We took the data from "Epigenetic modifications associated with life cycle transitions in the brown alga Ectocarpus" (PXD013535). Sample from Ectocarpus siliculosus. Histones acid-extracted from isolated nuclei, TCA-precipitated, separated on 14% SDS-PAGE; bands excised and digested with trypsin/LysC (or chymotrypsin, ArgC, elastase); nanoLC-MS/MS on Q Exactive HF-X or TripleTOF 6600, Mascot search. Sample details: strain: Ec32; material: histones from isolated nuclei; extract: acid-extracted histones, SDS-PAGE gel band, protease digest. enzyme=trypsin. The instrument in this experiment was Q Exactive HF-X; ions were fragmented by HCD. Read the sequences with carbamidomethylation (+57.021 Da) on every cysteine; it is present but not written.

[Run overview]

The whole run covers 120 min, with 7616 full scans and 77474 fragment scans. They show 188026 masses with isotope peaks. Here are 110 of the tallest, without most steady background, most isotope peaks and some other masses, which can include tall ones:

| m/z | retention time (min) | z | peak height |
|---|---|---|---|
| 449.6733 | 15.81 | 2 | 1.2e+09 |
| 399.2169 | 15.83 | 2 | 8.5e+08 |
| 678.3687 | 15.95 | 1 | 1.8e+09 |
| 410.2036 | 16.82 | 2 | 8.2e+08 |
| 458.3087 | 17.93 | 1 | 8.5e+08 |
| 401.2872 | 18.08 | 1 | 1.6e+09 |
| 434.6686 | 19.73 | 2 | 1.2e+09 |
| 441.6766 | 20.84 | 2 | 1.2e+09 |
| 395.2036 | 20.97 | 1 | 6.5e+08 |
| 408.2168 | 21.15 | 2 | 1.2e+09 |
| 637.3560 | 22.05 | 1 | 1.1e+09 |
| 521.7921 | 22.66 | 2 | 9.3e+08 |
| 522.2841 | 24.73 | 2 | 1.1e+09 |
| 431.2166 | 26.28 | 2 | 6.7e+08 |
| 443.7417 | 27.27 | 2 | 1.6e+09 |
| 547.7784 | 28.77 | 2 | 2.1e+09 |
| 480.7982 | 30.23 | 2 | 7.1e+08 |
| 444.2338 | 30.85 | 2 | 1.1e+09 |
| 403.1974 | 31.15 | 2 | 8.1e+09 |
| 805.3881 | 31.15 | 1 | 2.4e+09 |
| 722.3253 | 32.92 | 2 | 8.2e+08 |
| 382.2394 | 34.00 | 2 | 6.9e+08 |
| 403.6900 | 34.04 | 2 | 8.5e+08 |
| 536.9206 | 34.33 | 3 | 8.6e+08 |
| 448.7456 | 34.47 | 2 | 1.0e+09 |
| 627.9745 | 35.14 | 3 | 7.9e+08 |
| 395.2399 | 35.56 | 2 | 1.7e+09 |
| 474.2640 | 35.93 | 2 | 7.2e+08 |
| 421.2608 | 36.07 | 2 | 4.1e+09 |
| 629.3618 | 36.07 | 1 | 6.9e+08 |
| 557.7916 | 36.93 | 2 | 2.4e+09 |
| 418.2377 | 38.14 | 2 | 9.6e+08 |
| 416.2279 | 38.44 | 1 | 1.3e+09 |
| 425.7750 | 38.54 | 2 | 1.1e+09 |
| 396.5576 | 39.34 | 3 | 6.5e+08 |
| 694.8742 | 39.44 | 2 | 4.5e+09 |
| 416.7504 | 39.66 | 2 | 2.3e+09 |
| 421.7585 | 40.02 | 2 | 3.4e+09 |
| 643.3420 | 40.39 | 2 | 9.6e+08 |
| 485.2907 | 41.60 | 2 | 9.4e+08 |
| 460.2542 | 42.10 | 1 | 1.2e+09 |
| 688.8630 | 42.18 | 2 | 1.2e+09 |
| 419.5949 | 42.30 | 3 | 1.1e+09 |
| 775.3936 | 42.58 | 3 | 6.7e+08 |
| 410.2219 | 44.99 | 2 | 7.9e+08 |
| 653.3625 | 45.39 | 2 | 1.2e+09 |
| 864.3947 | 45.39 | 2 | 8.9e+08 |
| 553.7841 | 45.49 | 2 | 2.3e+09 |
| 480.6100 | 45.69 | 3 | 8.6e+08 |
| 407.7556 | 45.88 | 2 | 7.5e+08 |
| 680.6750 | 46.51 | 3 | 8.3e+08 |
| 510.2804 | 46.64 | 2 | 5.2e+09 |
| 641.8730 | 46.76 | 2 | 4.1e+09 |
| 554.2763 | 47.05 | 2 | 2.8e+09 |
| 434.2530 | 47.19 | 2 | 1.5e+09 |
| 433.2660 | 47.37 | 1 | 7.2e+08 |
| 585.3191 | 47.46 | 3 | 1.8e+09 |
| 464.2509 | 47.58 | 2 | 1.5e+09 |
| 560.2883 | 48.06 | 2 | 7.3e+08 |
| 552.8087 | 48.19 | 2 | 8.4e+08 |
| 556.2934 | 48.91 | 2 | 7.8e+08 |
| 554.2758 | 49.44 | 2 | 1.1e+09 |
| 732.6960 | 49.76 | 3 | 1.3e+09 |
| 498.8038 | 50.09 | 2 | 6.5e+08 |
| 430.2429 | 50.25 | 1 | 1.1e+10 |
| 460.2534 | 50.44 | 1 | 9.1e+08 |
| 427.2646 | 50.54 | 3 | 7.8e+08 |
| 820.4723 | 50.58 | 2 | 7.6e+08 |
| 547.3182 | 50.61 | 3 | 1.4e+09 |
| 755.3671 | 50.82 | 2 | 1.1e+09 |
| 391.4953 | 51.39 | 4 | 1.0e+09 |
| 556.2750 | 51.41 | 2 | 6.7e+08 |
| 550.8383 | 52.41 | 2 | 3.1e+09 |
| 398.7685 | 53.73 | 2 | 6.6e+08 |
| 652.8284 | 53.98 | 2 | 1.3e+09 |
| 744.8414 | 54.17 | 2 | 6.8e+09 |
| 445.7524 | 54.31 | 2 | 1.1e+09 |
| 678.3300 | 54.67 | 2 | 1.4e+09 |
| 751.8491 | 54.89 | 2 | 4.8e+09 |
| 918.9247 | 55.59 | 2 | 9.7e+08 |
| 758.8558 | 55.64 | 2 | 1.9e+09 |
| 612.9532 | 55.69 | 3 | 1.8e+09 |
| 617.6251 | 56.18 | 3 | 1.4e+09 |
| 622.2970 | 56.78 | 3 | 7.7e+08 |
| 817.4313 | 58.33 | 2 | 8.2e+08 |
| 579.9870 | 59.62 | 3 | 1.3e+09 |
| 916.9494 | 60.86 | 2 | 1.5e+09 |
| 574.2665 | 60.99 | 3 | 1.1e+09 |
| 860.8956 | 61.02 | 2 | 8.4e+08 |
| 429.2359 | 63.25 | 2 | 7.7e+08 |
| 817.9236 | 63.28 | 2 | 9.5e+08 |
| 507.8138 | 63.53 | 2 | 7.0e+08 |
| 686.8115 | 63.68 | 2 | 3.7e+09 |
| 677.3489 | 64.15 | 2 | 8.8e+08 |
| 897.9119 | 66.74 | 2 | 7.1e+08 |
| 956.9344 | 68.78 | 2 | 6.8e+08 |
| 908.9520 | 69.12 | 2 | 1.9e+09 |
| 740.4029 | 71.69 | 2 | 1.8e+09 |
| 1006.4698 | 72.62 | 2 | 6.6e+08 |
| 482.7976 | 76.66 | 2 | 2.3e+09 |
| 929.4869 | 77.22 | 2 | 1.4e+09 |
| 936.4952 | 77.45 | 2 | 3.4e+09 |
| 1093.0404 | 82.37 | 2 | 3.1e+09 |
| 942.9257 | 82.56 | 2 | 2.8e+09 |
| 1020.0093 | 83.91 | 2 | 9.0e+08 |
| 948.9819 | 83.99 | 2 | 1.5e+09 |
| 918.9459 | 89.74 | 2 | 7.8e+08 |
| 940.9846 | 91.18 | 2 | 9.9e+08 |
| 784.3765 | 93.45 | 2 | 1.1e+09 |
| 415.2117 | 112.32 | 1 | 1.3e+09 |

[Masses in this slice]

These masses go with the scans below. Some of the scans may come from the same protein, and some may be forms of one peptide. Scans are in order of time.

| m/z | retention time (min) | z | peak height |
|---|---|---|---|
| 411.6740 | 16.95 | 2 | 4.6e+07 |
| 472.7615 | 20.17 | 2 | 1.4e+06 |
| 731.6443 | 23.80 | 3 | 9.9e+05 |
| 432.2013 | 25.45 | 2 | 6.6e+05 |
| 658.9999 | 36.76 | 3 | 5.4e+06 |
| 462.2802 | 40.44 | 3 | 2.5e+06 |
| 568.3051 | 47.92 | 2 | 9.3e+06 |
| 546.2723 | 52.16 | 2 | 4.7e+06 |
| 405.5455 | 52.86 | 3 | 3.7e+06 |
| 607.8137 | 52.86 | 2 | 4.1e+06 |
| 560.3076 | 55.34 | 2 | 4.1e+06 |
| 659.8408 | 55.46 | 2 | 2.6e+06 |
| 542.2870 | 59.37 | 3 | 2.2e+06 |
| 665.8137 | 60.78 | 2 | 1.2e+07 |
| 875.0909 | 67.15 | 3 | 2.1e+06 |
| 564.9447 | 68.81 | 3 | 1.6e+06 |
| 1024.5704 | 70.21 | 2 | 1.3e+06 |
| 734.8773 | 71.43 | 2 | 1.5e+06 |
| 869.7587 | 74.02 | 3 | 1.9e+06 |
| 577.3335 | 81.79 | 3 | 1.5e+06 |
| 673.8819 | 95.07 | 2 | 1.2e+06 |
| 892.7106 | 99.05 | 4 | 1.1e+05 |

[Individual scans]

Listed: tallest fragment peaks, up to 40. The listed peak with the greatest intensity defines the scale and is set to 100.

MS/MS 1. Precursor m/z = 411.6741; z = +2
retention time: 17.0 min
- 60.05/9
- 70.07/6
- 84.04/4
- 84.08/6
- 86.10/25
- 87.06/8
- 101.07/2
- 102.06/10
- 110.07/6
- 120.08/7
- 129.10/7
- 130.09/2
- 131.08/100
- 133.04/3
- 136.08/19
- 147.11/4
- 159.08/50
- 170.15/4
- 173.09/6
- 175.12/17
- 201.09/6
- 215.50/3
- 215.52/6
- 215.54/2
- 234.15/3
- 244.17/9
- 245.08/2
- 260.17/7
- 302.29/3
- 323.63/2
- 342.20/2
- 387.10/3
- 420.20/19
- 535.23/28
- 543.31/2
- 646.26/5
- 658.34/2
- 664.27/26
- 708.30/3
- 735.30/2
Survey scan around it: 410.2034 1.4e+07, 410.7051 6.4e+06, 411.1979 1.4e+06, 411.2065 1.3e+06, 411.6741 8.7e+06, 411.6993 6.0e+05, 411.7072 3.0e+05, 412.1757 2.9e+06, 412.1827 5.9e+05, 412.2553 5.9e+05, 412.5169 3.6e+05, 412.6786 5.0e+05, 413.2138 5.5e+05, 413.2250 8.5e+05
First choice: no confident match

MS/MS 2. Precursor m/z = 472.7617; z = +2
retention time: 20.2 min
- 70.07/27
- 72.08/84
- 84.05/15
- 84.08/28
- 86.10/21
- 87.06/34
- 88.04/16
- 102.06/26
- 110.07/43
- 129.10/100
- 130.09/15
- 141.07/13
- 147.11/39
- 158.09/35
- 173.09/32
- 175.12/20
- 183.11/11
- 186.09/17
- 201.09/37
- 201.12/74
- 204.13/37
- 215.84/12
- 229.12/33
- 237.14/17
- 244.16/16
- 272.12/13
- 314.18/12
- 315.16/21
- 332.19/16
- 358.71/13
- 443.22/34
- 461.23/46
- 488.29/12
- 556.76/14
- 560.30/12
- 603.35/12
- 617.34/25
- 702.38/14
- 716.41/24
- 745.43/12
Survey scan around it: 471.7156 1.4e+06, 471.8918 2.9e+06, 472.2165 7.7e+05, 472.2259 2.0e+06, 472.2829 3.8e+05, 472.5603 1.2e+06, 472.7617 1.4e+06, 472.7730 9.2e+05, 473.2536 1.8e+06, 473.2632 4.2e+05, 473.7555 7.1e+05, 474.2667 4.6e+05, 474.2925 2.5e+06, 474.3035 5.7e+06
First choice: DIVEQGKR
Estimated confidence: likely
Alternatives: n/a
Fragment annotation:
- 70.07/27 = ?
- 72.08/84 = imm V
- 84.05/15 = imm E-18
- 84.08/28 = imm K-17
- 86.10/21 = imm L/I
- 87.06/34 = ?
- 88.04/16 = a1
- 102.06/26 = imm E
- 110.07/43 = ?
- 129.10/100 = ?
- 130.09/15 = ?
- 141.07/13 = ?
- 147.11/39 = ?
- 158.09/35 = y1-17
- 173.09/32 = ?
- 175.12/20 = y1
- 183.11/11 = ?
- 186.09/17 = ?
- 201.09/37 = ?
- 201.12/74 = a2
- 204.13/37 = ?
- 215.84/12 = ?
- 229.12/33 = b2
- 237.14/17 = ?
- 244.16/16 = ?
- 272.12/13 = ?
- 314.18/12 = int QGK
- 315.16/21 = ?
- 332.19/16 = ?
- 358.71/13 = y6^2
- 443.22/34 = int EQGK
- 461.23/46 = ?
- 488.29/12 = y4
- 556.76/14 = ?
- 560.30/12 = ?
- 603.35/12 = ?
- 617.34/25 = y5
- 702.38/14 = ?
- 716.41/24 = y6
- 745.43/12 = ?

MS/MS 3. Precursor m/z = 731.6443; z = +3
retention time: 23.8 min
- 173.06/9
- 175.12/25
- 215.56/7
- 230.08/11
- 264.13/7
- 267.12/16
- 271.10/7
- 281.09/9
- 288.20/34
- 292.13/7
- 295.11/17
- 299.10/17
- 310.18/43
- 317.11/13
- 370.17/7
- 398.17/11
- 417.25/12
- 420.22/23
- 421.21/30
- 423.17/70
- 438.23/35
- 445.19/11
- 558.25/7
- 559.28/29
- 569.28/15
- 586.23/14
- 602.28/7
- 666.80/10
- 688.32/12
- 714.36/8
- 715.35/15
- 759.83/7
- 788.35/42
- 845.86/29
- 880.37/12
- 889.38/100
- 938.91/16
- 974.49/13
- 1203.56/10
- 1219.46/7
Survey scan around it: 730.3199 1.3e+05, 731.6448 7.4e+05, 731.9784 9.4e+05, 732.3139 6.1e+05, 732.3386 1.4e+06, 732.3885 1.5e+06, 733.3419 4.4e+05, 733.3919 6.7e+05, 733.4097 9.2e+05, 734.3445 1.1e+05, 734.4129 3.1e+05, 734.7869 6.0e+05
First choice: GDGSVSDGGEEGGDGTKEPESAR
Estimated confidence: confident
Alternatives: n/a
Fragment annotation:
- 173.06/9 = b2
- 175.12/25 = y1
- 215.56/7 = ?
- 230.08/11 = b3
- 264.13/7 = ?
- 267.12/16 = ?
- 271.10/7 = ?
- 281.09/9 = ?
- 288.20/34 = ?
- 292.13/7 = ?
- 295.11/17 = ?
- 299.10/17 = b4-18
- 310.18/43 = ?
- 317.11/13 = b4
- 370.17/7 = ?
- 398.17/11 = b5-18
- 417.25/12 = ?
- 420.22/23 = ?
- 421.21/30 = ?
- 423.17/70 = ?
- 438.23/35 = ?
- 445.19/11 = ?
- 558.25/7 = ?
- 559.28/29 = y5
- 569.28/15 = ?
- 586.23/14 = ?
- 602.28/7 = y12^2
- 666.80/10 = y13^2
- 688.32/12 = y6
- 714.36/8 = ?
- 715.35/15 = ?
- 759.83/7 = y15^2
- 788.35/42 = y16^2
- 845.86/29 = y17^2
- 880.37/12 = y18-18^2
- 889.38/100 = y18^2
- 938.91/16 = y19^2
- 974.49/13 = y9
- 1203.56/10 = y12
- 1219.46/7 = ?

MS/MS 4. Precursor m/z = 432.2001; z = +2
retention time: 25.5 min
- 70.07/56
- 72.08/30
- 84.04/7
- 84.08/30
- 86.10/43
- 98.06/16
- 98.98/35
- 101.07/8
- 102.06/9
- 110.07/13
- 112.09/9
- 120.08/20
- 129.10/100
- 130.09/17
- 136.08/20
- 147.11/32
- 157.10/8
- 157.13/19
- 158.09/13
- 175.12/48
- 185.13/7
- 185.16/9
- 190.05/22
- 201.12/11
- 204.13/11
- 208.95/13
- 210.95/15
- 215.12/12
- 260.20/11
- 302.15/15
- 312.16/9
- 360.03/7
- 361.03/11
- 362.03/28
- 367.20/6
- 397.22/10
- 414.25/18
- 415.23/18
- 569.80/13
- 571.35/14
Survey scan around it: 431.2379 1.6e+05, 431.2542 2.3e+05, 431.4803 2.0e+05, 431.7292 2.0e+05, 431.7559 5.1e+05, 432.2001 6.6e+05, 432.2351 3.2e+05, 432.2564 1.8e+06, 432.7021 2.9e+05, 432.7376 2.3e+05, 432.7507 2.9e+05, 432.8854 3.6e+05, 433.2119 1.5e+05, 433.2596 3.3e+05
First choice: (+42.01)-M(+15.99)DNQGIK
Estimated confidence: confident
Alternatives: n/a
Fragment annotation:
- 70.07/56 = ?
- 72.08/30 = ?
- 84.04/7 = imm Q-17
- 84.08/30 = imm K-17
- 86.10/43 = imm L/I
- 98.06/16 = ?
- 98.98/35 = ?
- 101.07/8 = imm Q
- 102.06/9 = ?
- 110.07/13 = ?
- 112.09/9 = ?
- 120.08/20 = ?
- 129.10/100 = y1-18
- 130.09/17 = y1-17
- 136.08/20 = ?
- 147.11/32 = y1
- 157.10/8 = ?
- 157.13/19 = ?
- 158.09/13 = ?
- 175.12/48 = ?
- 185.13/7 = ?
- 185.16/9 = ?
- 190.05/22 = b1
- 201.12/11 = ?
- 204.13/11 = ?
- 208.95/13 = ?
- 210.95/15 = ?
- 215.12/12 = ?
- 260.20/11 = y2
- 302.15/15 = ?
- 312.16/9 = ?
- 360.03/7 = ?
- 361.03/11 = ?
- 362.03/28 = ?
- 367.20/6 = ?
- 397.22/10 = ?
- 414.25/18 = ?
- 415.23/18 = ?
- 569.80/13 = ?
- 571.35/14 = ?

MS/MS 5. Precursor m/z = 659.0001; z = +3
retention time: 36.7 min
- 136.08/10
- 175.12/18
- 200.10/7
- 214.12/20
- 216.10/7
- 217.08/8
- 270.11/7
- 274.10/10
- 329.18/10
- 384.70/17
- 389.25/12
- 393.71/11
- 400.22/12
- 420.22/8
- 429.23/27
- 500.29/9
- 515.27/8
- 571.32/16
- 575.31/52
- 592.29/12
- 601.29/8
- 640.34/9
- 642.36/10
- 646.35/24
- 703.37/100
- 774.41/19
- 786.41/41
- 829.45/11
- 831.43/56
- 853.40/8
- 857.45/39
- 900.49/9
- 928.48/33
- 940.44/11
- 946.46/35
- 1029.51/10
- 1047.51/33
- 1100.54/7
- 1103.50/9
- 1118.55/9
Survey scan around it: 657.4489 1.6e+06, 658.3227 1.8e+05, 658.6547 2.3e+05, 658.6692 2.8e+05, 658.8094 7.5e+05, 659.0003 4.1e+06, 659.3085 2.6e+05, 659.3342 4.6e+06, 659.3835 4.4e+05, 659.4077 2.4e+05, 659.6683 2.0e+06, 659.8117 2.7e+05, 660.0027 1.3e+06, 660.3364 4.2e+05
First choice: TRLEASQAATDGAGAGETLR
Estimated confidence: confident
Alternatives: n/a
Fragment annotation:
- 136.08/10 = ?
- 175.12/18 = y1
- 200.10/7 = int QA
- 214.12/20 = ?
- 216.10/7 = int SQ
- 217.08/8 = int TD
- 270.11/7 = ?
- 274.10/10 = int TDG
- 329.18/10 = ?
- 384.70/17 = b7-18^2
- 389.25/12 = y3
- 393.71/11 = b7^2
- 400.22/12 = ?
- 420.22/8 = b8-18^2
- 429.23/27 = b8^2
- 500.29/9 = b4
- 515.27/8 = b10^2
- 571.32/16 = b5
- 575.31/52 = y5
- 592.29/12 = b12-18^2
- 601.29/8 = b12^2
- 640.34/9 = b6-18
- 642.36/10 = ?
- 646.35/24 = y6
- 703.37/100 = y7
- 774.41/19 = y8
- 786.41/41 = b7
- 829.45/11 = a8
- 831.43/56 = y9
- 853.40/8 = ?
- 857.45/39 = b8
- 900.49/9 = a9
- 928.48/33 = b9
- 940.44/11 = ?
- 946.46/35 = y10
- 1029.51/10 = ?
- 1047.51/33 = y11
- 1100.54/7 = y12-18
- 1103.50/9 = ?
- 1118.55/9 = y12

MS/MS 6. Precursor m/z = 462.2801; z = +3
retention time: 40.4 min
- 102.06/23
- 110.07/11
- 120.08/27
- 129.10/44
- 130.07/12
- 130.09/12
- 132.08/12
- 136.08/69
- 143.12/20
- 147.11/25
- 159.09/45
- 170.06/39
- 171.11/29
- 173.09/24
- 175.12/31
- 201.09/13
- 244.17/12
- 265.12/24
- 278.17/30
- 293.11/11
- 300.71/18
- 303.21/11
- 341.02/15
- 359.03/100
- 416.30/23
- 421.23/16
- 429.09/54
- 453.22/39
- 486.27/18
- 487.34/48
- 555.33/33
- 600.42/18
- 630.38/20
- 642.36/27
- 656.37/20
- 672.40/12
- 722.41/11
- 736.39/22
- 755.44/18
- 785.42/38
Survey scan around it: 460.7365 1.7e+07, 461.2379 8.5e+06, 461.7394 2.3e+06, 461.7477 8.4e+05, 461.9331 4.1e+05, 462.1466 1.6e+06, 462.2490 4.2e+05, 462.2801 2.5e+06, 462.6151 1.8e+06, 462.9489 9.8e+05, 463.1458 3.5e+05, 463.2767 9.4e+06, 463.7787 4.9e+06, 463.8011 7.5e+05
First choice: LRSELGELALKR
Estimated confidence: confident
Alternatives: n/a
Fragment annotation:
- 102.06/23 = imm E
- 110.07/11 = ?
- 120.08/27 = ?
- 129.10/44 = ?
- 130.07/12 = ?
- 130.09/12 = ?
- 132.08/12 = ?
- 136.08/69 = ?
- 143.12/20 = ?
- 147.11/25 = ?
- 159.09/45 = ?
- 170.06/39 = ?
- 171.11/29 = ?
- 173.09/24 = ?
- 175.12/31 = y1
- 201.09/13 = ?
- 244.17/12 = y4^2
- 265.12/24 = ?
- 278.17/30 = ?
- 293.11/11 = ?
- 300.71/18 = y5^2
- 303.21/11 = y2
- 341.02/15 = ?
- 359.03/100 = ?
- 416.30/23 = y3
- 421.23/16 = ?
- 429.09/54 = ?
- 453.22/39 = ?
- 486.27/18 = b4
- 487.34/48 = y4
- 555.33/33 = ?
- 600.42/18 = y5
- 630.38/20 = ?
- 642.36/27 = ?
- 656.37/20 = b6
- 672.40/12 = ?
- 722.41/11 = ?
- 736.39/22 = ?
- 755.44/18 = ?
- 785.42/38 = b7

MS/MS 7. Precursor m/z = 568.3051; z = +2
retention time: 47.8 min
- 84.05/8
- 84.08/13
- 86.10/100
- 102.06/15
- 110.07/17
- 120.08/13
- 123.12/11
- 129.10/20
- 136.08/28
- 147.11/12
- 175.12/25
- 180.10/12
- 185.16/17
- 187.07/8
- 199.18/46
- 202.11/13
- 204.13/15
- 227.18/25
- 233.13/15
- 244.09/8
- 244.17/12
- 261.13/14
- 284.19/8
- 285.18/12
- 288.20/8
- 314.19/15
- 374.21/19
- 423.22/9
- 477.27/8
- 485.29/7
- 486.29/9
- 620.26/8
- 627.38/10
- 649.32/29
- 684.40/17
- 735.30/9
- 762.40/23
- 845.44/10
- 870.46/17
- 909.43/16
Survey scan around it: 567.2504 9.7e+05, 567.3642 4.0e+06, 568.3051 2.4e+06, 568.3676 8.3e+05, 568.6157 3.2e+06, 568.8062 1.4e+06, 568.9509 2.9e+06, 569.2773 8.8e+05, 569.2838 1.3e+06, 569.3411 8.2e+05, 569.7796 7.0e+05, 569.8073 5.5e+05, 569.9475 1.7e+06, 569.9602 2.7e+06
First choice: ILM(+15.99)IGDSSVGK
Estimated confidence: confident
Alternatives: n/a
Fragment annotation:
- 84.05/8 = ?
- 84.08/13 = imm K-17
- 86.10/100 = imm L/I
- 102.06/15 = ?
- 110.07/17 = ?
- 120.08/13 = ?
- 123.12/11 = ?
- 129.10/20 = y1-18
- 136.08/28 = ?
- 147.11/12 = y1
- 175.12/25 = ?
- 180.10/12 = ?
- 185.16/17 = ?
- 187.07/8 = ?
- 199.18/46 = a2
- 202.11/13 = ?
- 204.13/15 = y2
- 227.18/25 = b2
- 233.13/15 = int LM(+15.99)-28
- 244.09/8 = ?
- 244.17/12 = ?
- 261.13/14 = int LM(+15.99)
- 284.19/8 = ?
- 285.18/12 = ?
- 288.20/8 = ?
- 314.19/15 = ?
- 374.21/19 = b3
- 423.22/9 = ?
- 477.27/8 = y5
- 485.29/7 = ?
- 486.29/9 = ?
- 620.26/8 = ?
- 627.38/10 = ?
- 649.32/29 = y7
- 684.40/17 = ?
- 735.30/9 = ?
- 762.40/23 = y8
- 845.44/10 = y9-64
- 870.46/17 = ?
- 909.43/16 = y9

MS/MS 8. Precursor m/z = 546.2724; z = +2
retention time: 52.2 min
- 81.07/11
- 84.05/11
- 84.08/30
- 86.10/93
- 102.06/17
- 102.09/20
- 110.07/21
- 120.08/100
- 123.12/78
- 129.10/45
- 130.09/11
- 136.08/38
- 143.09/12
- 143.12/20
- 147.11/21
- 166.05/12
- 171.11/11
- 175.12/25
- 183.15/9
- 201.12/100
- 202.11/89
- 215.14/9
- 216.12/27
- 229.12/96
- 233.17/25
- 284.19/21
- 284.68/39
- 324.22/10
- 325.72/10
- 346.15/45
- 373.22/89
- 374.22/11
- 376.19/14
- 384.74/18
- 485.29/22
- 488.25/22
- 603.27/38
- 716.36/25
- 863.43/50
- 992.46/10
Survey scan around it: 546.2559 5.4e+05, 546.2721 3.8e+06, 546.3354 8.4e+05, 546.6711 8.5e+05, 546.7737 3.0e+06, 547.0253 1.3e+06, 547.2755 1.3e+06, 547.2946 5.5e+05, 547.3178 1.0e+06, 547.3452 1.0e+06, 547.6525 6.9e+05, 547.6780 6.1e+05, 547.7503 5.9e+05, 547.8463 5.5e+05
First choice: VEFLDDPTR
Estimated confidence: confident
Alternatives: n/a
Fragment annotation:
- 81.07/11 = ?
- 84.05/11 = imm E-18
- 84.08/30 = ?
- 86.10/93 = imm L/I
- 102.06/17 = imm E
- 102.09/20 = ?
- 110.07/21 = ?
- 120.08/100 = imm F
- 123.12/78 = ?
- 129.10/45 = ?
- 130.09/11 = ?
- 136.08/38 = ?
- 143.09/12 = ?
- 143.12/20 = ?
- 147.11/21 = ?
- 166.05/12 = ?
- 171.11/11 = ?
- 175.12/25 = y1
- 183.15/9 = ?
- 201.12/100 = a2
- 202.11/89 = ?
- 215.14/9 = ?
- 216.12/27 = ?
- 229.12/96 = b2
- 233.17/25 = ?
- 284.19/21 = ?
- 284.68/39 = ?
- 324.22/10 = ?
- 325.72/10 = ?
- 346.15/45 = ?
- 373.22/89 = y3
- 374.22/11 = ?
- 376.19/14 = b3
- 384.74/18 = ?
- 485.29/22 = ?
- 488.25/22 = y4
- 603.27/38 = y5
- 716.36/25 = y6
- 863.43/50 = y7
- 992.46/10 = y8

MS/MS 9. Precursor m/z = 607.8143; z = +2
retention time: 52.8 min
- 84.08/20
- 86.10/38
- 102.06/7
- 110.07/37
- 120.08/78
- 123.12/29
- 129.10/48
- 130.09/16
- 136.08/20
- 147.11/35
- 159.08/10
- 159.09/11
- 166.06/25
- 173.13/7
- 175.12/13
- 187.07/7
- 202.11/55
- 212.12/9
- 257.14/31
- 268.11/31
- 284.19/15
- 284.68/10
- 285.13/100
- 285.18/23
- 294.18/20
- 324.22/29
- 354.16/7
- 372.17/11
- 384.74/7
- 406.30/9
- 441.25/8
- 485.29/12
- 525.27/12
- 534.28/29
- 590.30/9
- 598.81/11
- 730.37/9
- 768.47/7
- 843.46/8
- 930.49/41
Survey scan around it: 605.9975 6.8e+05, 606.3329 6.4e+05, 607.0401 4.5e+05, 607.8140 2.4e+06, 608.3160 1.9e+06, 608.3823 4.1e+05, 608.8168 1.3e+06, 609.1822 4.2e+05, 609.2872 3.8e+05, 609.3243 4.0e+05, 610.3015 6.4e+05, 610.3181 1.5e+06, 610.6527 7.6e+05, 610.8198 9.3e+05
First choice: FHSLTTSFFK
Estimated confidence: confident
Alternatives: n/a
Fragment annotation:
- 84.08/20 = imm K-17
- 86.10/38 = imm L/I
- 102.06/7 = ?
- 110.07/37 = imm H
- 120.08/78 = imm F
- 123.12/29 = ?
- 129.10/48 = y1-18
- 130.09/16 = y1-17
- 136.08/20 = ?
- 147.11/35 = y1
- 159.08/10 = ?
- 159.09/11 = ?
- 166.06/25 = ?
- 173.13/7 = ?
- 175.12/13 = ?
- 187.07/7 = ?
- 202.11/55 = ?
- 212.12/9 = ?
- 257.14/31 = a2
- 268.11/31 = ?
- 284.19/15 = ?
- 284.68/10 = ?
- 285.13/100 = b2
- 285.18/23 = ?
- 294.18/20 = y2
- 324.22/29 = ?
- 354.16/7 = b3-18
- 372.17/11 = b3
- 384.74/7 = ?
- 406.30/9 = ?
- 441.25/8 = y3
- 485.29/12 = ?
- 525.27/12 = y9-18^2
- 534.28/29 = y9^2
- 590.30/9 = ?
- 598.81/11 = precursor-18^2
- 730.37/9 = y6
- 768.47/7 = ?
- 843.46/8 = y7
- 930.49/41 = y8

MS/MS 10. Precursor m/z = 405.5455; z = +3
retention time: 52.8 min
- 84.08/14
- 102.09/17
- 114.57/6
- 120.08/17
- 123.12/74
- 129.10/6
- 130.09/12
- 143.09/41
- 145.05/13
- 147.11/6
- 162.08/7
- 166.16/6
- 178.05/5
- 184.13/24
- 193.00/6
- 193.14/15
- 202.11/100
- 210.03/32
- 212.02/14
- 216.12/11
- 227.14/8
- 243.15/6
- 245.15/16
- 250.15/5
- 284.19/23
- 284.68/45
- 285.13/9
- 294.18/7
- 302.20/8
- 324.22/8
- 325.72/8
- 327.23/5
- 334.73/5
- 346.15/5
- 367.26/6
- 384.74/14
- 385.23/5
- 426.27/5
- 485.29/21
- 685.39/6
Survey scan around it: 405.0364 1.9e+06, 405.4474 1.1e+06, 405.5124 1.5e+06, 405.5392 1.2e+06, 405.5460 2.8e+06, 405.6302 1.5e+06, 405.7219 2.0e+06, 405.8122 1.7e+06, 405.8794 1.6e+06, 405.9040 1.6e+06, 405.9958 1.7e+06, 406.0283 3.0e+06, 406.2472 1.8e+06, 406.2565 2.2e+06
The same neutral mass as scan 9, at another charge and at about the same time. Recurring here: scan 9's b2, y1 and y2.
First choice: FHSLTTSFFK
Estimated confidence: probable
Alternatives: n/a
Fragment annotation:
- 84.08/14 = imm K-17
- 102.09/17 = ?
- 114.57/6 = ?
- 120.08/17 = imm F
- 123.12/74 = ?
- 129.10/6 = y1-18
- 130.09/12 = y1-17
- 143.09/41 = ?
- 145.05/13 = ?
- 147.11/6 = y1
- 162.08/7 = ?
- 166.16/6 = ?
- 178.05/5 = ?
- 184.13/24 = ?
- 193.00/6 = ?
- 193.14/15 = ?
- 202.11/100 = ?
- 210.03/32 = ?
- 212.02/14 = ?
- 216.12/11 = ?
- 227.14/8 = ?
- 243.15/6 = ?
- 245.15/16 = ?
- 250.15/5 = ?
- 284.19/23 = ?
- 284.68/45 = ?
- 285.13/9 = b2
- 294.18/7 = y2
- 302.20/8 = ?
- 324.22/8 = ?
- 325.72/8 = ?
- 327.23/5 = ?
- 334.73/5 = ?
- 346.15/5 = ?
- 367.26/6 = ?
- 384.74/14 = ?
- 385.23/5 = ?
- 426.27/5 = ?
- 485.29/21 = ?
- 685.39/6 = ?

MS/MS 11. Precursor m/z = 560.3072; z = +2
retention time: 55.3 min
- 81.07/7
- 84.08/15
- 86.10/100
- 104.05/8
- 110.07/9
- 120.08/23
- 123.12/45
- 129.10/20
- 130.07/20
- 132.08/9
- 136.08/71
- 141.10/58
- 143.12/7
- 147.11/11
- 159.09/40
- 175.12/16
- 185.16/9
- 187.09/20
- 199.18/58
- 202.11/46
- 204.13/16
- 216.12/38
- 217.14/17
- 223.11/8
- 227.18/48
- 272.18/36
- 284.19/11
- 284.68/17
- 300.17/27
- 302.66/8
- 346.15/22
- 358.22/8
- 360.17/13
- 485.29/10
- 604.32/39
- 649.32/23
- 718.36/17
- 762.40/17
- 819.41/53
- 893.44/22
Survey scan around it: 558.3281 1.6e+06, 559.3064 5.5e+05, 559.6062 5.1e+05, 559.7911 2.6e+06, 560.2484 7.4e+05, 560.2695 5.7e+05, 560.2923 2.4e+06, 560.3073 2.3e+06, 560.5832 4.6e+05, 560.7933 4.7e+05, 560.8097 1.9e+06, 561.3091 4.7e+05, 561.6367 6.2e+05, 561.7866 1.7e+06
Compared with scan 7, the neutral mass is about 16.00 Da lighter. Recurring here: that scan's b2, y1, y2, y7 and y8. Shifted by that mass: that scan's b3 to 358.22, y9 to 893.44.
First choice: ILMIGDSSVGK
Estimated confidence: confident
Alternatives: n/a
Fragment annotation:
- 81.07/7 = ?
- 84.08/15 = imm K-17
- 86.10/100 = imm L/I
- 104.05/8 = imm M
- 110.07/9 = ?
- 120.08/23 = ?
- 123.12/45 = ?
- 129.10/20 = y1-18
- 130.07/20 = ?
- 132.08/9 = ?
- 136.08/71 = ?
- 141.10/58 = ?
- 143.12/7 = ?
- 147.11/11 = y1
- 159.09/40 = ?
- 175.12/16 = ?
- 185.16/9 = ?
- 187.09/20 = ?
- 199.18/58 = a2
- 202.11/46 = ?
- 204.13/16 = y2
- 216.12/38 = ?
- 217.14/17 = ?
- 223.11/8 = ?
- 227.18/48 = b2
- 272.18/36 = ?
- 284.19/11 = ?
- 284.68/17 = ?
- 300.17/27 = ?
- 302.66/8 = ?
- 346.15/22 = ?
- 358.22/8 = b3
- 360.17/13 = ?
- 485.29/10 = ?
- 604.32/39 = ?
- 649.32/23 = y7
- 718.36/17 = ?
- 762.40/17 = y8
- 819.41/53 = ?
- 893.44/22 = y9

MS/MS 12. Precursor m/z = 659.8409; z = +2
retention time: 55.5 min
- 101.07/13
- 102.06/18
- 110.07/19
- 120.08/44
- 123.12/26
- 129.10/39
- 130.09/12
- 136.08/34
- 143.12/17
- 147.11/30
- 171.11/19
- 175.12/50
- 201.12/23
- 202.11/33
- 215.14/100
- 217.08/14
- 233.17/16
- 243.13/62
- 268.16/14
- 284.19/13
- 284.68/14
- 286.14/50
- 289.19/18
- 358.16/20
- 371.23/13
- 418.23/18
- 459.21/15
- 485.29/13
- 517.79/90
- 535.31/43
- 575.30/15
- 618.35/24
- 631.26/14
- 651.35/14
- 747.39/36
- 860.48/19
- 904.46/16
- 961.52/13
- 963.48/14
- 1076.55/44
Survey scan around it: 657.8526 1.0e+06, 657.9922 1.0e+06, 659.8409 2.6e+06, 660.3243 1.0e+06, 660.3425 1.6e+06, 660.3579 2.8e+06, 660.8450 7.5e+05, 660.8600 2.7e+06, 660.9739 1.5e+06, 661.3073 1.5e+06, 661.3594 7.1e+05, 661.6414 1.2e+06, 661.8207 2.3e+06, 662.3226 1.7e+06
First choice: LEDTLESIEAAK
Estimated confidence: confident
Alternatives: n/a
Fragment annotation:
- 101.07/13 = ?
- 102.06/18 = imm E
- 110.07/19 = ?
- 120.08/44 = ?
- 123.12/26 = ?
- 129.10/39 = y1-18
- 130.09/12 = y1-17
- 136.08/34 = ?
- 143.12/17 = ?
- 147.11/30 = y1
- 171.11/19 = ?
- 175.12/50 = ?
- 201.12/23 = y2-17
- 202.11/33 = ?
- 215.14/100 = a2
- 217.08/14 = ?
- 233.17/16 = ?
- 243.13/62 = b2
- 268.16/14 = ?
- 284.19/13 = ?
- 284.68/14 = ?
- 286.14/50 = ?
- 289.19/18 = y3
- 358.16/20 = b3
- 371.23/13 = ?
- 418.23/18 = y4
- 459.21/15 = b4
- 485.29/13 = ?
- 517.79/90 = ?
- 535.31/43 = ?
- 575.30/15 = ?
- 618.35/24 = y6
- 631.26/14 = ?
- 651.35/14 = ?
- 747.39/36 = y7
- 860.48/19 = y8
- 904.46/16 = ?
- 961.52/13 = y9
- 963.48/14 = ?
- 1076.55/44 = y10

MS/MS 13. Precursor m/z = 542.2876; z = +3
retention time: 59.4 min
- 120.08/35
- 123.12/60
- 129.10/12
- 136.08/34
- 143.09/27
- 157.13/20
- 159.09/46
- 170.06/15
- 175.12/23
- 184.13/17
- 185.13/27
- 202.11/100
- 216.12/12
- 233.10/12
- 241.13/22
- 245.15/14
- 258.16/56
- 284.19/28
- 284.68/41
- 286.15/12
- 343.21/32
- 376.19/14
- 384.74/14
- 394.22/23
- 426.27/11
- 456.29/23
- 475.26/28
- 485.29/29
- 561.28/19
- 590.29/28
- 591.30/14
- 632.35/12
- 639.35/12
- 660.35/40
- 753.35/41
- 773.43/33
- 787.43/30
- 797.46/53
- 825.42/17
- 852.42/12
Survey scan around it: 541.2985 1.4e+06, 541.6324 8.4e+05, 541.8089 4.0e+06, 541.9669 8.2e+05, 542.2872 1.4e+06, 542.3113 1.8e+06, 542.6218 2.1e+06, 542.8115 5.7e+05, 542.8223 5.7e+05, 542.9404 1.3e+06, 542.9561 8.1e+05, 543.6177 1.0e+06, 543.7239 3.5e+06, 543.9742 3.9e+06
First choice: RAEGFVLVYDVSNR
Estimated confidence: confident
Alternatives: n/a
Fragment annotation:
- 120.08/35 = imm F
- 123.12/60 = ?
- 129.10/12 = ?
- 136.08/34 = imm Y
- 143.09/27 = ?
- 157.13/20 = ?
- 159.09/46 = ?
- 170.06/15 = ?
- 175.12/23 = y1
- 184.13/17 = ?
- 185.13/27 = ?
- 202.11/100 = ?
- 216.12/12 = ?
- 233.10/12 = ?
- 241.13/22 = ?
- 245.15/14 = ?
- 258.16/56 = ?
- 284.19/28 = ?
- 284.68/41 = ?
- 286.15/12 = ?
- 343.21/32 = ?
- 376.19/14 = y3
- 384.74/14 = ?
- 394.22/23 = ?
- 426.27/11 = ?
- 456.29/23 = ?
- 475.26/28 = y4
- 485.29/29 = ?
- 561.28/19 = b5
- 590.29/28 = y5
- 591.30/14 = ?
- 632.35/12 = a6
- 639.35/12 = ?
- 660.35/40 = b6
- 753.35/41 = y6
- 773.43/33 = b7
- 787.43/30 = ?
- 797.46/53 = ?
- 825.42/17 = ?
- 852.42/12 = y7

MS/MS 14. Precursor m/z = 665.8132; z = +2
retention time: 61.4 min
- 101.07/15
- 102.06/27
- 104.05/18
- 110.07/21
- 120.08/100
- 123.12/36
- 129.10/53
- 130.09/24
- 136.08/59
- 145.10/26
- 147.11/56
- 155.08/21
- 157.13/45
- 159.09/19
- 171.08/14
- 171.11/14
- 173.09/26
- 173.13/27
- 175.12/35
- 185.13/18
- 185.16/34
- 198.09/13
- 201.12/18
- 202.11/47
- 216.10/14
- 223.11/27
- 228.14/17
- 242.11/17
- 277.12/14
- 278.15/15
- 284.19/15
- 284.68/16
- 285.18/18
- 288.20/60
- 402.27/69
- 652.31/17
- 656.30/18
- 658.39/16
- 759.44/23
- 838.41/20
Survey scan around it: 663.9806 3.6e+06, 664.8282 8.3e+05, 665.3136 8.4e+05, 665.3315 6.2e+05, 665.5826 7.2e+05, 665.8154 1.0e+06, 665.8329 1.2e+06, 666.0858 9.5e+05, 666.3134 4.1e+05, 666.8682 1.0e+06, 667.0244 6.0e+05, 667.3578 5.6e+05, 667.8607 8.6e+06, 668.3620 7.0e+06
First choice: QSFESVSTWMK as its M+1 isotope
Estimated confidence: confident
Alternatives: n/a
Fragment annotation:
- 101.07/15 = a1
- 102.06/27 = imm E
- 104.05/18 = imm M
- 110.07/21 = ?
- 120.08/100 = imm F
- 123.12/36 = ?
- 129.10/53 = y1-18
- 130.09/24 = y1-17
- 136.08/59 = ?
- 145.10/26 = ?
- 147.11/56 = y1
- 155.08/21 = ?
- 157.13/45 = ?
- 159.09/19 = imm W
- 171.08/14 = ?
- 171.11/14 = ?
- 173.09/26 = ?
- 173.13/27 = ?
- 175.12/35 = ?
- 185.13/18 = ?
- 185.16/34 = ?
- 198.09/13 = b2-18
- 201.12/18 = ?
- 202.11/47 = ?
- 216.10/14 = b2
- 223.11/27 = ?
- 228.14/17 = ?
- 242.11/17 = ?
- 277.12/14 = ?
- 278.15/15 = y2
- 284.19/15 = ?
- 284.68/16 = ?
- 285.18/18 = ?
- 288.20/60 = ?
- 402.27/69 = ?
- 652.31/17 = y5
- 656.30/18 = precursor-18^2
- 658.39/16 = ?
- 759.44/23 = ?
- 838.41/20 = y7

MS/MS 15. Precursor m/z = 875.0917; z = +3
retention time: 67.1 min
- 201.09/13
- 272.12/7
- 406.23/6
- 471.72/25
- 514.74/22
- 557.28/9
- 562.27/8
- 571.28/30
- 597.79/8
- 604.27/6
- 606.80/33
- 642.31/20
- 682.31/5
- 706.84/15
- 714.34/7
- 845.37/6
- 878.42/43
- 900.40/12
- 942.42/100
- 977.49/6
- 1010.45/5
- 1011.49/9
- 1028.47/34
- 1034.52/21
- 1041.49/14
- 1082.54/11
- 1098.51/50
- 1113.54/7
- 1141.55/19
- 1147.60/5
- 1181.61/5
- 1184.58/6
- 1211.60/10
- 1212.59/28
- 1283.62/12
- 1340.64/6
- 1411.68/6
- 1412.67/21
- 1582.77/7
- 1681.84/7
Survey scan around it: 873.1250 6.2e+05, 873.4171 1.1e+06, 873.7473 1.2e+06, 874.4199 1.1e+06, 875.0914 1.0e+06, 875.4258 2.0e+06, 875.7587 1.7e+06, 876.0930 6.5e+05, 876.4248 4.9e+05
First choice: EVAREEGEQLAAELGVPYM(+15.99)ETSAK
Estimated confidence: confident
Alternatives: n/a
Fragment annotation:
- 201.09/13 = int AE
- 272.12/7 = int AAE
- 406.23/6 = y4
- 471.72/25 = y8^2
- 514.74/22 = b9^2
- 557.28/9 = ?
- 562.27/8 = b10-18^2
- 571.28/30 = b10^2
- 597.79/8 = b11-18^2
- 604.27/6 = ?
- 606.80/33 = b11^2
- 642.31/20 = b12^2
- 682.31/5 = y6
- 706.84/15 = b13^2
- 714.34/7 = b6
- 845.37/6 = y7
- 878.42/43 = y8-64
- 900.40/12 = b8
- 942.42/100 = y8
- 977.49/6 = y9-64
- 1010.45/5 = b9-18
- 1011.49/9 = ?
- 1028.47/34 = b9
- 1034.52/21 = y10-64
- 1041.49/14 = y9
- 1082.54/11 = ?
- 1098.51/50 = y10
- 1113.54/7 = ?
- 1141.55/19 = b10
- 1147.60/5 = y11-64
- 1181.61/5 = ?
- 1184.58/6 = ?
- 1211.60/10 = y11
- 1212.59/28 = b11
- 1283.62/12 = b12
- 1340.64/6 = y12
- 1411.68/6 = y13
- 1412.67/21 = b13
- 1582.77/7 = b15
- 1681.84/7 = b16

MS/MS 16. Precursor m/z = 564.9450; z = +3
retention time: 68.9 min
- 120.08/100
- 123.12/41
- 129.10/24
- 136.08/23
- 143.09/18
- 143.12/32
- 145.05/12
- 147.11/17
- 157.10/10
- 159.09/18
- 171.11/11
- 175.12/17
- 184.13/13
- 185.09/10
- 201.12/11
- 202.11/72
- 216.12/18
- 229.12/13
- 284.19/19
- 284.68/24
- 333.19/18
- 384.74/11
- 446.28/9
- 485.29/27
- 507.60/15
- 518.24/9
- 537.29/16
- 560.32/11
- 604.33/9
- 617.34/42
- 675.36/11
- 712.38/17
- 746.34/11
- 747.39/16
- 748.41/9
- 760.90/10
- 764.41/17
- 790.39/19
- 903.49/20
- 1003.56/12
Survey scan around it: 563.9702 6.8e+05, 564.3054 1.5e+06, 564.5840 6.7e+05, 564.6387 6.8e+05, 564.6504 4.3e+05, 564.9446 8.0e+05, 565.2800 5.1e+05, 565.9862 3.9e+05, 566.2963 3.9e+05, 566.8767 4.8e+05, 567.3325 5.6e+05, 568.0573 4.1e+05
First choice: ENLNVEETFGNLASR
Estimated confidence: probable
Alternatives: n/a
Fragment annotation:
- 120.08/100 = imm F
- 123.12/41 = ?
- 129.10/24 = ?
- 136.08/23 = ?
- 143.09/18 = ?
- 143.12/32 = ?
- 145.05/12 = ?
- 147.11/17 = ?
- 157.10/10 = ?
- 159.09/18 = ?
- 171.11/11 = ?
- 175.12/17 = y1
- 184.13/13 = ?
- 185.09/10 = ?
- 201.12/11 = ?
- 202.11/72 = ?
- 216.12/18 = ?
- 229.12/13 = ?
- 284.19/19 = ?
- 284.68/24 = ?
- 333.19/18 = y3
- 384.74/11 = ?
- 446.28/9 = y4
- 485.29/27 = ?
- 507.60/15 = ?
- 518.24/9 = ?
- 537.29/16 = ?
- 560.32/11 = y5
- 604.33/9 = ?
- 617.34/42 = y6
- 675.36/11 = ?
- 712.38/17 = ?
- 746.34/11 = ?
- 747.39/16 = ?
- 748.41/9 = ?
- 760.90/10 = ?
- 764.41/17 = y7
- 790.39/19 = ?
- 903.49/20 = ?
- 1003.56/12 = ?

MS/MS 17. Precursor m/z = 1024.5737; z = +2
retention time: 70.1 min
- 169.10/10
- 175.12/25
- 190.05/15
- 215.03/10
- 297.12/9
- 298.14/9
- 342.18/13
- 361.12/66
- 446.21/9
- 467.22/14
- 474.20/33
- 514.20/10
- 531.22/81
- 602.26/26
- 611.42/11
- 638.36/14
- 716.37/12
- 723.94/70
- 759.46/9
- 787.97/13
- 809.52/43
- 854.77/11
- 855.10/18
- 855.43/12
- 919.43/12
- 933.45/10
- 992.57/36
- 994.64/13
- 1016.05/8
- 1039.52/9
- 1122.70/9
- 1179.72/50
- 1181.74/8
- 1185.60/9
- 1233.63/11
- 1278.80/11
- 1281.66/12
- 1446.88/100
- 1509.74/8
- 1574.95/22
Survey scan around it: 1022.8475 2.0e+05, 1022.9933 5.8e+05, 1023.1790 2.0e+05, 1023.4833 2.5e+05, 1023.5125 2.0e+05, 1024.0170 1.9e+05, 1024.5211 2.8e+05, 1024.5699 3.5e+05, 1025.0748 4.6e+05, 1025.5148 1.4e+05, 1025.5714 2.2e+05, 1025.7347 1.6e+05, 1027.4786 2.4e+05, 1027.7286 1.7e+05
First choice: (+42.01)-M(+15.99)NGLGAPAVGGAGKPTPLLIR
Estimated confidence: confident
Alternatives: n/a
Fragment annotation:
- 169.10/10 = int AP
- 175.12/25 = y1
- 190.05/15 = b1
- 215.03/10 = ?
- 297.12/9 = b3-64
- 298.14/9 = ?
- 342.18/13 = int NGLG
- 361.12/66 = b3
- 446.21/9 = a4
- 467.22/14 = b5-64
- 474.20/33 = b4
- 514.20/10 = b5-17
- 531.22/81 = b5
- 602.26/26 = b6
- 611.42/11 = y5
- 638.36/14 = ?
- 716.37/12 = ?
- 723.94/70 = y15^2
- 759.46/9 = y16^2
- 787.97/13 = y17^2
- 809.52/43 = y7
- 854.77/11 = ?
- 855.10/18 = ?
- 855.43/12 = ?
- 919.43/12 = ?
- 933.45/10 = ?
- 992.57/36 = precursor-64^2
- 994.64/13 = y9
- 1016.05/8 = precursor-17^2
- 1039.52/9 = ?
- 1122.70/9 = y11
- 1179.72/50 = y12
- 1181.74/8 = ?
- 1185.60/9 = ?
- 1233.63/11 = ?
- 1278.80/11 = ?
- 1281.66/12 = ?
- 1446.88/100 = y15
- 1509.74/8 = ?
- 1574.95/22 = ?

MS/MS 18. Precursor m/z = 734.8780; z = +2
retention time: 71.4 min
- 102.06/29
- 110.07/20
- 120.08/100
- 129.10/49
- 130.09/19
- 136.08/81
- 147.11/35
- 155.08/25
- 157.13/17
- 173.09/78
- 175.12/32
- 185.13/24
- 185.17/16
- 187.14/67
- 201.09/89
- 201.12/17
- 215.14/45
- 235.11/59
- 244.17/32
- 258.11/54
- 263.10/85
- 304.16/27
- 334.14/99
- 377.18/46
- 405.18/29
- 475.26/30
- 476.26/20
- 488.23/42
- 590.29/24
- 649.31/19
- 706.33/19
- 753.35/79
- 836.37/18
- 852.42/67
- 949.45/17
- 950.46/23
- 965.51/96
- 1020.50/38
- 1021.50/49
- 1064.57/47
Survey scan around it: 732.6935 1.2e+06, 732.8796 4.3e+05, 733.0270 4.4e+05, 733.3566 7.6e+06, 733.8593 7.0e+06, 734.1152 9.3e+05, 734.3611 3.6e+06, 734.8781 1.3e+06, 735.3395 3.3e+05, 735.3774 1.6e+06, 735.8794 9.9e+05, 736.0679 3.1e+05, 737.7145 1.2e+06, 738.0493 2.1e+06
Compared with scan 13, this peptide measures about 156.10 Da lighter. Shared peaks include that scan's y1, y4, y5, y6 and y7. Moved by the same mass: that scan's b5 to 405.18 (b4 here).
First choice: AEGFVLVYDVSNR
Estimated confidence: confident
Alternatives: n/a
Fragment annotation:
- 102.06/29 = imm E
- 110.07/20 = ?
- 120.08/100 = imm F
- 129.10/49 = ?
- 130.09/19 = ?
- 136.08/81 = imm Y
- 147.11/35 = ?
- 155.08/25 = ?
- 157.13/17 = ?
- 173.09/78 = a2
- 175.12/32 = y1
- 185.13/24 = ?
- 185.17/16 = ?
- 187.14/67 = ?
- 201.09/89 = b2
- 201.12/17 = ?
- 215.14/45 = ?
- 235.11/59 = ?
- 244.17/32 = ?
- 258.11/54 = b3
- 263.10/85 = ?
- 304.16/27 = int GFV
- 334.14/99 = int EGF
- 377.18/46 = y6^2
- 405.18/29 = b4
- 475.26/30 = y4
- 476.26/20 = ?
- 488.23/42 = ?
- 590.29/24 = y5
- 649.31/19 = ?
- 706.33/19 = ?
- 753.35/79 = y6
- 836.37/18 = ?
- 852.42/67 = y7
- 949.45/17 = ?
- 950.46/23 = ?
- 965.51/96 = y8
- 1020.50/38 = ?
- 1021.50/49 = ?
- 1064.57/47 = y9

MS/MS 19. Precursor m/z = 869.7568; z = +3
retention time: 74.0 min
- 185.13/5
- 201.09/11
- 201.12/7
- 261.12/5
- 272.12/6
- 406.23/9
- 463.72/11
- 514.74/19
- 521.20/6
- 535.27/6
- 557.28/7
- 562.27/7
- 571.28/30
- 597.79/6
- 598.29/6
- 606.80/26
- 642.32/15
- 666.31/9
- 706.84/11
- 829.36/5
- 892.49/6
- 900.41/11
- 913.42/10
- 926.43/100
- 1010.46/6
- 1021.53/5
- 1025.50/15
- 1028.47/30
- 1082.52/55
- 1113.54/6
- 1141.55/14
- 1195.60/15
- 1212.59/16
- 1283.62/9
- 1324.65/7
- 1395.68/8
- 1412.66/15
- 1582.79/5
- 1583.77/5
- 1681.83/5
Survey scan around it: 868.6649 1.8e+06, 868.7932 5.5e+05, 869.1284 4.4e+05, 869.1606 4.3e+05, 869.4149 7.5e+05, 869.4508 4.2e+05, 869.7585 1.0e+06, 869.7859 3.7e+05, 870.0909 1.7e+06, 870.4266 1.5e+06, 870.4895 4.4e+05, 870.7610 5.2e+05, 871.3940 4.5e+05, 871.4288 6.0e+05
Against scan 15, the neutral mass is about 16.00 Da lighter. Shared peaks include scan 15's b11, b11^2, b12, b12^2, b13, b13^2, b16 and y4. Shifted by that mass, divided by the ion's charge: that scan's y6 to 666.31, y8 to 926.43, y8^2 to 463.72, y9 to 1025.50, y10 to 1082.52.
First choice: EVAREEGEQLAAELGVPYMETSAK
Estimated confidence: confident
Alternatives: n/a
Fragment annotation:
- 185.13/5 = int LA
- 201.09/11 = int AE
- 201.12/7 = a2
- 261.12/5 = int PY
- 272.12/6 = int AAE
- 406.23/9 = y4
- 463.72/11 = y8^2
- 514.74/19 = b9^2
- 521.20/6 = ?
- 535.27/6 = y5
- 557.28/7 = ?
- 562.27/7 = b10-18^2
- 571.28/30 = b10^2
- 597.79/6 = b11-18^2
- 598.29/6 = b11-18^2 M+1
- 606.80/26 = b11^2
- 642.32/15 = b12^2
- 666.31/9 = y6
- 706.84/11 = b13^2
- 829.36/5 = ?
- 892.49/6 = ?
- 900.41/11 = b8
- 913.42/10 = ?
- 926.43/100 = y8
- 1010.46/6 = b9-18
- 1021.53/5 = ?
- 1025.50/15 = y9
- 1028.47/30 = b9
- 1082.52/55 = y10
- 1113.54/6 = ?
- 1141.55/14 = b10
- 1195.60/15 = y11
- 1212.59/16 = b11
- 1283.62/9 = b12
- 1324.65/7 = y12
- 1395.68/8 = y13
- 1412.66/15 = b13
- 1582.79/5 = ?
- 1583.77/5 = ?
- 1681.83/5 = b16

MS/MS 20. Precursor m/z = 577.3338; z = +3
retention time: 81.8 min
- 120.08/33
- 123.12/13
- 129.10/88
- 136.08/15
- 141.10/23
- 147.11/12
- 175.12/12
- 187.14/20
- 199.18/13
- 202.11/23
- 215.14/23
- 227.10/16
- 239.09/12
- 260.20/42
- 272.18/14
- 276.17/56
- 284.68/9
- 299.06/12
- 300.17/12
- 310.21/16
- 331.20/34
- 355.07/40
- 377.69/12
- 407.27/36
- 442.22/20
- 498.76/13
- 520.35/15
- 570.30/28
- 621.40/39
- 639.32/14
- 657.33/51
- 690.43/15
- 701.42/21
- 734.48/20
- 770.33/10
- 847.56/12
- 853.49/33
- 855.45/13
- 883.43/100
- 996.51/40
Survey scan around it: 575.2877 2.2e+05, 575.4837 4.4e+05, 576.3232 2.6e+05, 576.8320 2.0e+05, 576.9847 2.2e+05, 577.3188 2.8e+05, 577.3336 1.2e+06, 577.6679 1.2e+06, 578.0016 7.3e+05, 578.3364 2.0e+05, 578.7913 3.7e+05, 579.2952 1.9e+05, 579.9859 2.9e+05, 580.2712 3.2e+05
First choice: INRADSPELLTIFKL
Estimated confidence: confident
Alternatives: n/a
Fragment annotation:
- 120.08/33 = imm F
- 123.12/13 = ?
- 129.10/88 = ?
- 136.08/15 = ?
- 141.10/23 = ?
- 147.11/12 = ?
- 175.12/12 = ?
- 187.14/20 = int LT-28
- 199.18/13 = ?
- 202.11/23 = ?
- 215.14/23 = int LT
- 227.10/16 = int PE
- 239.09/12 = ?
- 260.20/42 = y2
- 272.18/14 = ?
- 276.17/56 = int FK
- 284.68/9 = ?
- 299.06/12 = ?
- 300.17/12 = ?
- 310.21/16 = ?
- 331.20/34 = ?
- 355.07/40 = ?
- 377.69/12 = b7^2
- 407.27/36 = y3
- 442.22/20 = b8^2
- 498.76/13 = b9^2
- 520.35/15 = y4
- 570.30/28 = b5
- 621.40/39 = y5
- 639.32/14 = b6-18
- 657.33/51 = b6
- 690.43/15 = ?
- 701.42/21 = ?
- 734.48/20 = y6
- 770.33/10 = ?
- 847.56/12 = y7
- 853.49/33 = ?
- 855.45/13 = ?
- 883.43/100 = b8
- 996.51/40 = b9

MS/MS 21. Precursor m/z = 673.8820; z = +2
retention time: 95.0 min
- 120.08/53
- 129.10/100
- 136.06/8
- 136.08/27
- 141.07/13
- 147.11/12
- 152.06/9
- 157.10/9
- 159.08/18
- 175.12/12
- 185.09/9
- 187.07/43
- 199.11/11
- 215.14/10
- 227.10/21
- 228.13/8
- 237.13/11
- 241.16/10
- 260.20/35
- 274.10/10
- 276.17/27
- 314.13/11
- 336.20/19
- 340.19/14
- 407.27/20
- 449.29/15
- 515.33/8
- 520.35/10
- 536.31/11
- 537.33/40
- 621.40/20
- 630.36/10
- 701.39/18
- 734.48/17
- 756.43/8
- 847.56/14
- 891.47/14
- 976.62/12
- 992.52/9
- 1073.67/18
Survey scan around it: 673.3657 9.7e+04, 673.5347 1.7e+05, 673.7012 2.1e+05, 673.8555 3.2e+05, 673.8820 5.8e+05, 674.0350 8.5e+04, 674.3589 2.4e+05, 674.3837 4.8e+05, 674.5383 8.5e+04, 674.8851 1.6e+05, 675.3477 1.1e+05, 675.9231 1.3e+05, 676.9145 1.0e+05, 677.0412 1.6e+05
Against scan 20, the neutral mass is about 383.23 Da lighter. Recurring here: scan 20's y2, y3, y4, y5, y6 and y7. Moved by the same mass: scan 20's b5 to 187.07 (b2 here), b6 to 274.10 (b3 here).
First choice: ADSPELLTIFKL
Estimated confidence: confident
Alternatives: n/a
Fragment annotation:
- 120.08/53 = imm F
- 129.10/100 = ?
- 136.06/8 = ?
- 136.08/27 = ?
- 141.07/13 = ?
- 147.11/12 = ?
- 152.06/9 = ?
- 157.10/9 = int SP-28
- 159.08/18 = a2
- 175.12/12 = ?
- 185.09/9 = int SP
- 187.07/43 = b2
- 199.11/11 = int PE-28
- 215.14/10 = int LT
- 227.10/21 = int PE
- 228.13/8 = ?
- 237.13/11 = ?
- 241.16/10 = ?
- 260.20/35 = y2
- 274.10/10 = b3
- 276.17/27 = int FK
- 314.13/11 = int SPE
- 336.20/19 = ?
- 340.19/14 = int PEL
- 407.27/20 = y3
- 449.29/15 = ?
- 515.33/8 = ?
- 520.35/10 = y4
- 536.31/11 = ?
- 537.33/40 = y9^2
- 621.40/20 = y5
- 630.36/10 = ?
- 701.39/18 = ?
- 734.48/17 = y6
- 756.43/8 = ?
- 847.56/14 = y7
- 891.47/14 = ?
- 976.62/12 = ?
- 992.52/9 = ?
- 1073.67/18 = y9

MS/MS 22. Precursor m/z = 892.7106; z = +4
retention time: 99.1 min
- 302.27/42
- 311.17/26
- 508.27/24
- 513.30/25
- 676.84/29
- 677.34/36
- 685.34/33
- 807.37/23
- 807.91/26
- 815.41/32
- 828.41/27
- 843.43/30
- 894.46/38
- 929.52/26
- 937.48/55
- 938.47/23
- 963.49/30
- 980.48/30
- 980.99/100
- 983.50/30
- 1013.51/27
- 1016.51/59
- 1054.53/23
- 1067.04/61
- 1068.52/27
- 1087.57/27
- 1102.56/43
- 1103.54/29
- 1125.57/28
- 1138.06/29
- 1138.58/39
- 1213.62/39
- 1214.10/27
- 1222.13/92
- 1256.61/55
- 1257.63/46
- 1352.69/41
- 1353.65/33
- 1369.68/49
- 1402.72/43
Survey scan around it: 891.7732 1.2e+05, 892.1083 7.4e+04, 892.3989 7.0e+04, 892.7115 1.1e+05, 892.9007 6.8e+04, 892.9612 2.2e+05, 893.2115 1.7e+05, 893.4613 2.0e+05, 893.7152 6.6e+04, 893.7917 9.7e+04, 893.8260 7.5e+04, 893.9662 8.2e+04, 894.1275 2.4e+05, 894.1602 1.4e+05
First choice: AALSAVAEAQAAAPAAATASSTAAQDAIGMVQAALDRR
Estimated confidence: probable
Alternatives: n/a
Fragment annotation:
- 302.27/42 = ?
- 311.17/26 = int AAAP
- 508.27/24 = ?
- 513.30/25 = b6
- 676.84/29 = ?
- 677.34/36 = ?
- 685.34/33 = ?
- 807.37/23 = ?
- 807.91/26 = y15^2
- 815.41/32 = ?
- 828.41/27 = ?
- 843.43/30 = y16^2
- 894.46/38 = b10-18
- 929.52/26 = ?
- 937.48/55 = y18^2
- 938.47/23 = ?
- 963.49/30 = ?
- 980.48/30 = ?
- 980.99/100 = y19^2
- 983.50/30 = b11
- 1013.51/27 = ?
- 1016.51/59 = y20^2
- 1054.53/23 = b12
- 1067.04/61 = y21^2
- 1068.52/27 = ?
- 1087.57/27 = ?
- 1102.56/43 = y22^2
- 1103.54/29 = ?
- 1125.57/28 = b13
- 1138.06/29 = y23^2
- 1138.58/39 = ?
- 1213.62/39 = y25-17^2
- 1214.10/27 = ?
- 1222.13/92 = y25^2
- 1256.61/55 = ?
- 1257.63/46 = y26^2
- 1352.69/41 = ?
- 1353.65/33 = ?
- 1369.68/49 = ?
- 1402.72/43 = ?

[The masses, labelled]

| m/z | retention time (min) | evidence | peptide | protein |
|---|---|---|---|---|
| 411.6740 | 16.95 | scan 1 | unknown | - |
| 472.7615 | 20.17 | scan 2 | DIVEQGKR (uncertain) | Rab8D, if the peptide is right |
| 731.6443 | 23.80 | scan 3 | GDGSVSDGGEEGGDGTKEPESAR | Methylase-related (D8LAV3) |
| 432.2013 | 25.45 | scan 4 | (+42.01)-M(+15.99)DNQGIK | 40S ribosomal protein S28 (D7FRM9) |
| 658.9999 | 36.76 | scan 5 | TRLEASQAATDGAGAGETLR | Rab8D |
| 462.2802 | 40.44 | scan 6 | LRSELGELALKR | Methylase-related (D8LAV3) |
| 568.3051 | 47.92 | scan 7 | ILM(+15.99)IGDSSVGK | Rab8D |
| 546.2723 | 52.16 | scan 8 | VEFLDDPTR | 40S ribosomal protein S28 (D7FRM9) |
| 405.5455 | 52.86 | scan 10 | FHSLTTSFFK | Rab8D |
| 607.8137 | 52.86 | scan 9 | FHSLTTSFFK | Rab8D |
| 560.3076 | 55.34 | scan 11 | ILMIGDSSVGK | Rab8D |
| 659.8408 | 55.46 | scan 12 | LEDTLESIEAAK | Methylase-related (D8LAV3) |
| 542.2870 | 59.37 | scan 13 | RAEGFVLVYDVSNR | Rab8D |
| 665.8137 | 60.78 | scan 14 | QSFESVSTWMK as its M+1 isotope | Rab8D |
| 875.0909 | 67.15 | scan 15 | EVAREEGEQLAAELGVPYM(+15.99)ETSAK | Rab8D |
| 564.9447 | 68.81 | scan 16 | ENLNVEETFGNLASR | Rab8D |
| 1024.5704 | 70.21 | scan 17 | (+42.01)-M(+15.99)NGLGAPAVGGAGKPTPLLIR | Rab8D |
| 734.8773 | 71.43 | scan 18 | AEGFVLVYDVSNR | Rab8D |
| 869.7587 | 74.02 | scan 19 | EVAREEGEQLAAELGVPYMETSAK | Rab8D |
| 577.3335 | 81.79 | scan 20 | INRADSPELLTIFKL | Methylase-related (D8LAV3) |
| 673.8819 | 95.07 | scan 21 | ADSPELLTIFKL | Methylase-related (D8LAV3) |
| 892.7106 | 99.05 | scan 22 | AALSAVAEAQAAAPAAATASSTAAQDAIGMVQAALDRR | Methylase-related (D8LAV3) |

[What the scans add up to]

- Scans 3, 6, 12, 20, 21 and 22: 6 peptides of Methylase-related (Esi_0000_0045, D8LAV3). These scans cover residues 168-205, 233-255, 327-338, 379-390 and 437-451 of its 451 residues.
- Scans 4 and 8: 2 peptides of 40S ribosomal protein S28 (Esi_0216_0041, D7FRM9). These scans cover residues 1-7 and 29-37 of its 66 residues.
- Scans 5, 7, 9, 10, 11, 13, 14, 15, 16, 17, 18 and 19: 9 peptides of Rab8D, RAB family GTPase (Rab8D, D7FJP9). These scans cover residues 1-32, 81-115, 140-178 and 181-200 of its 223 residues. Scan 2 may belong here too.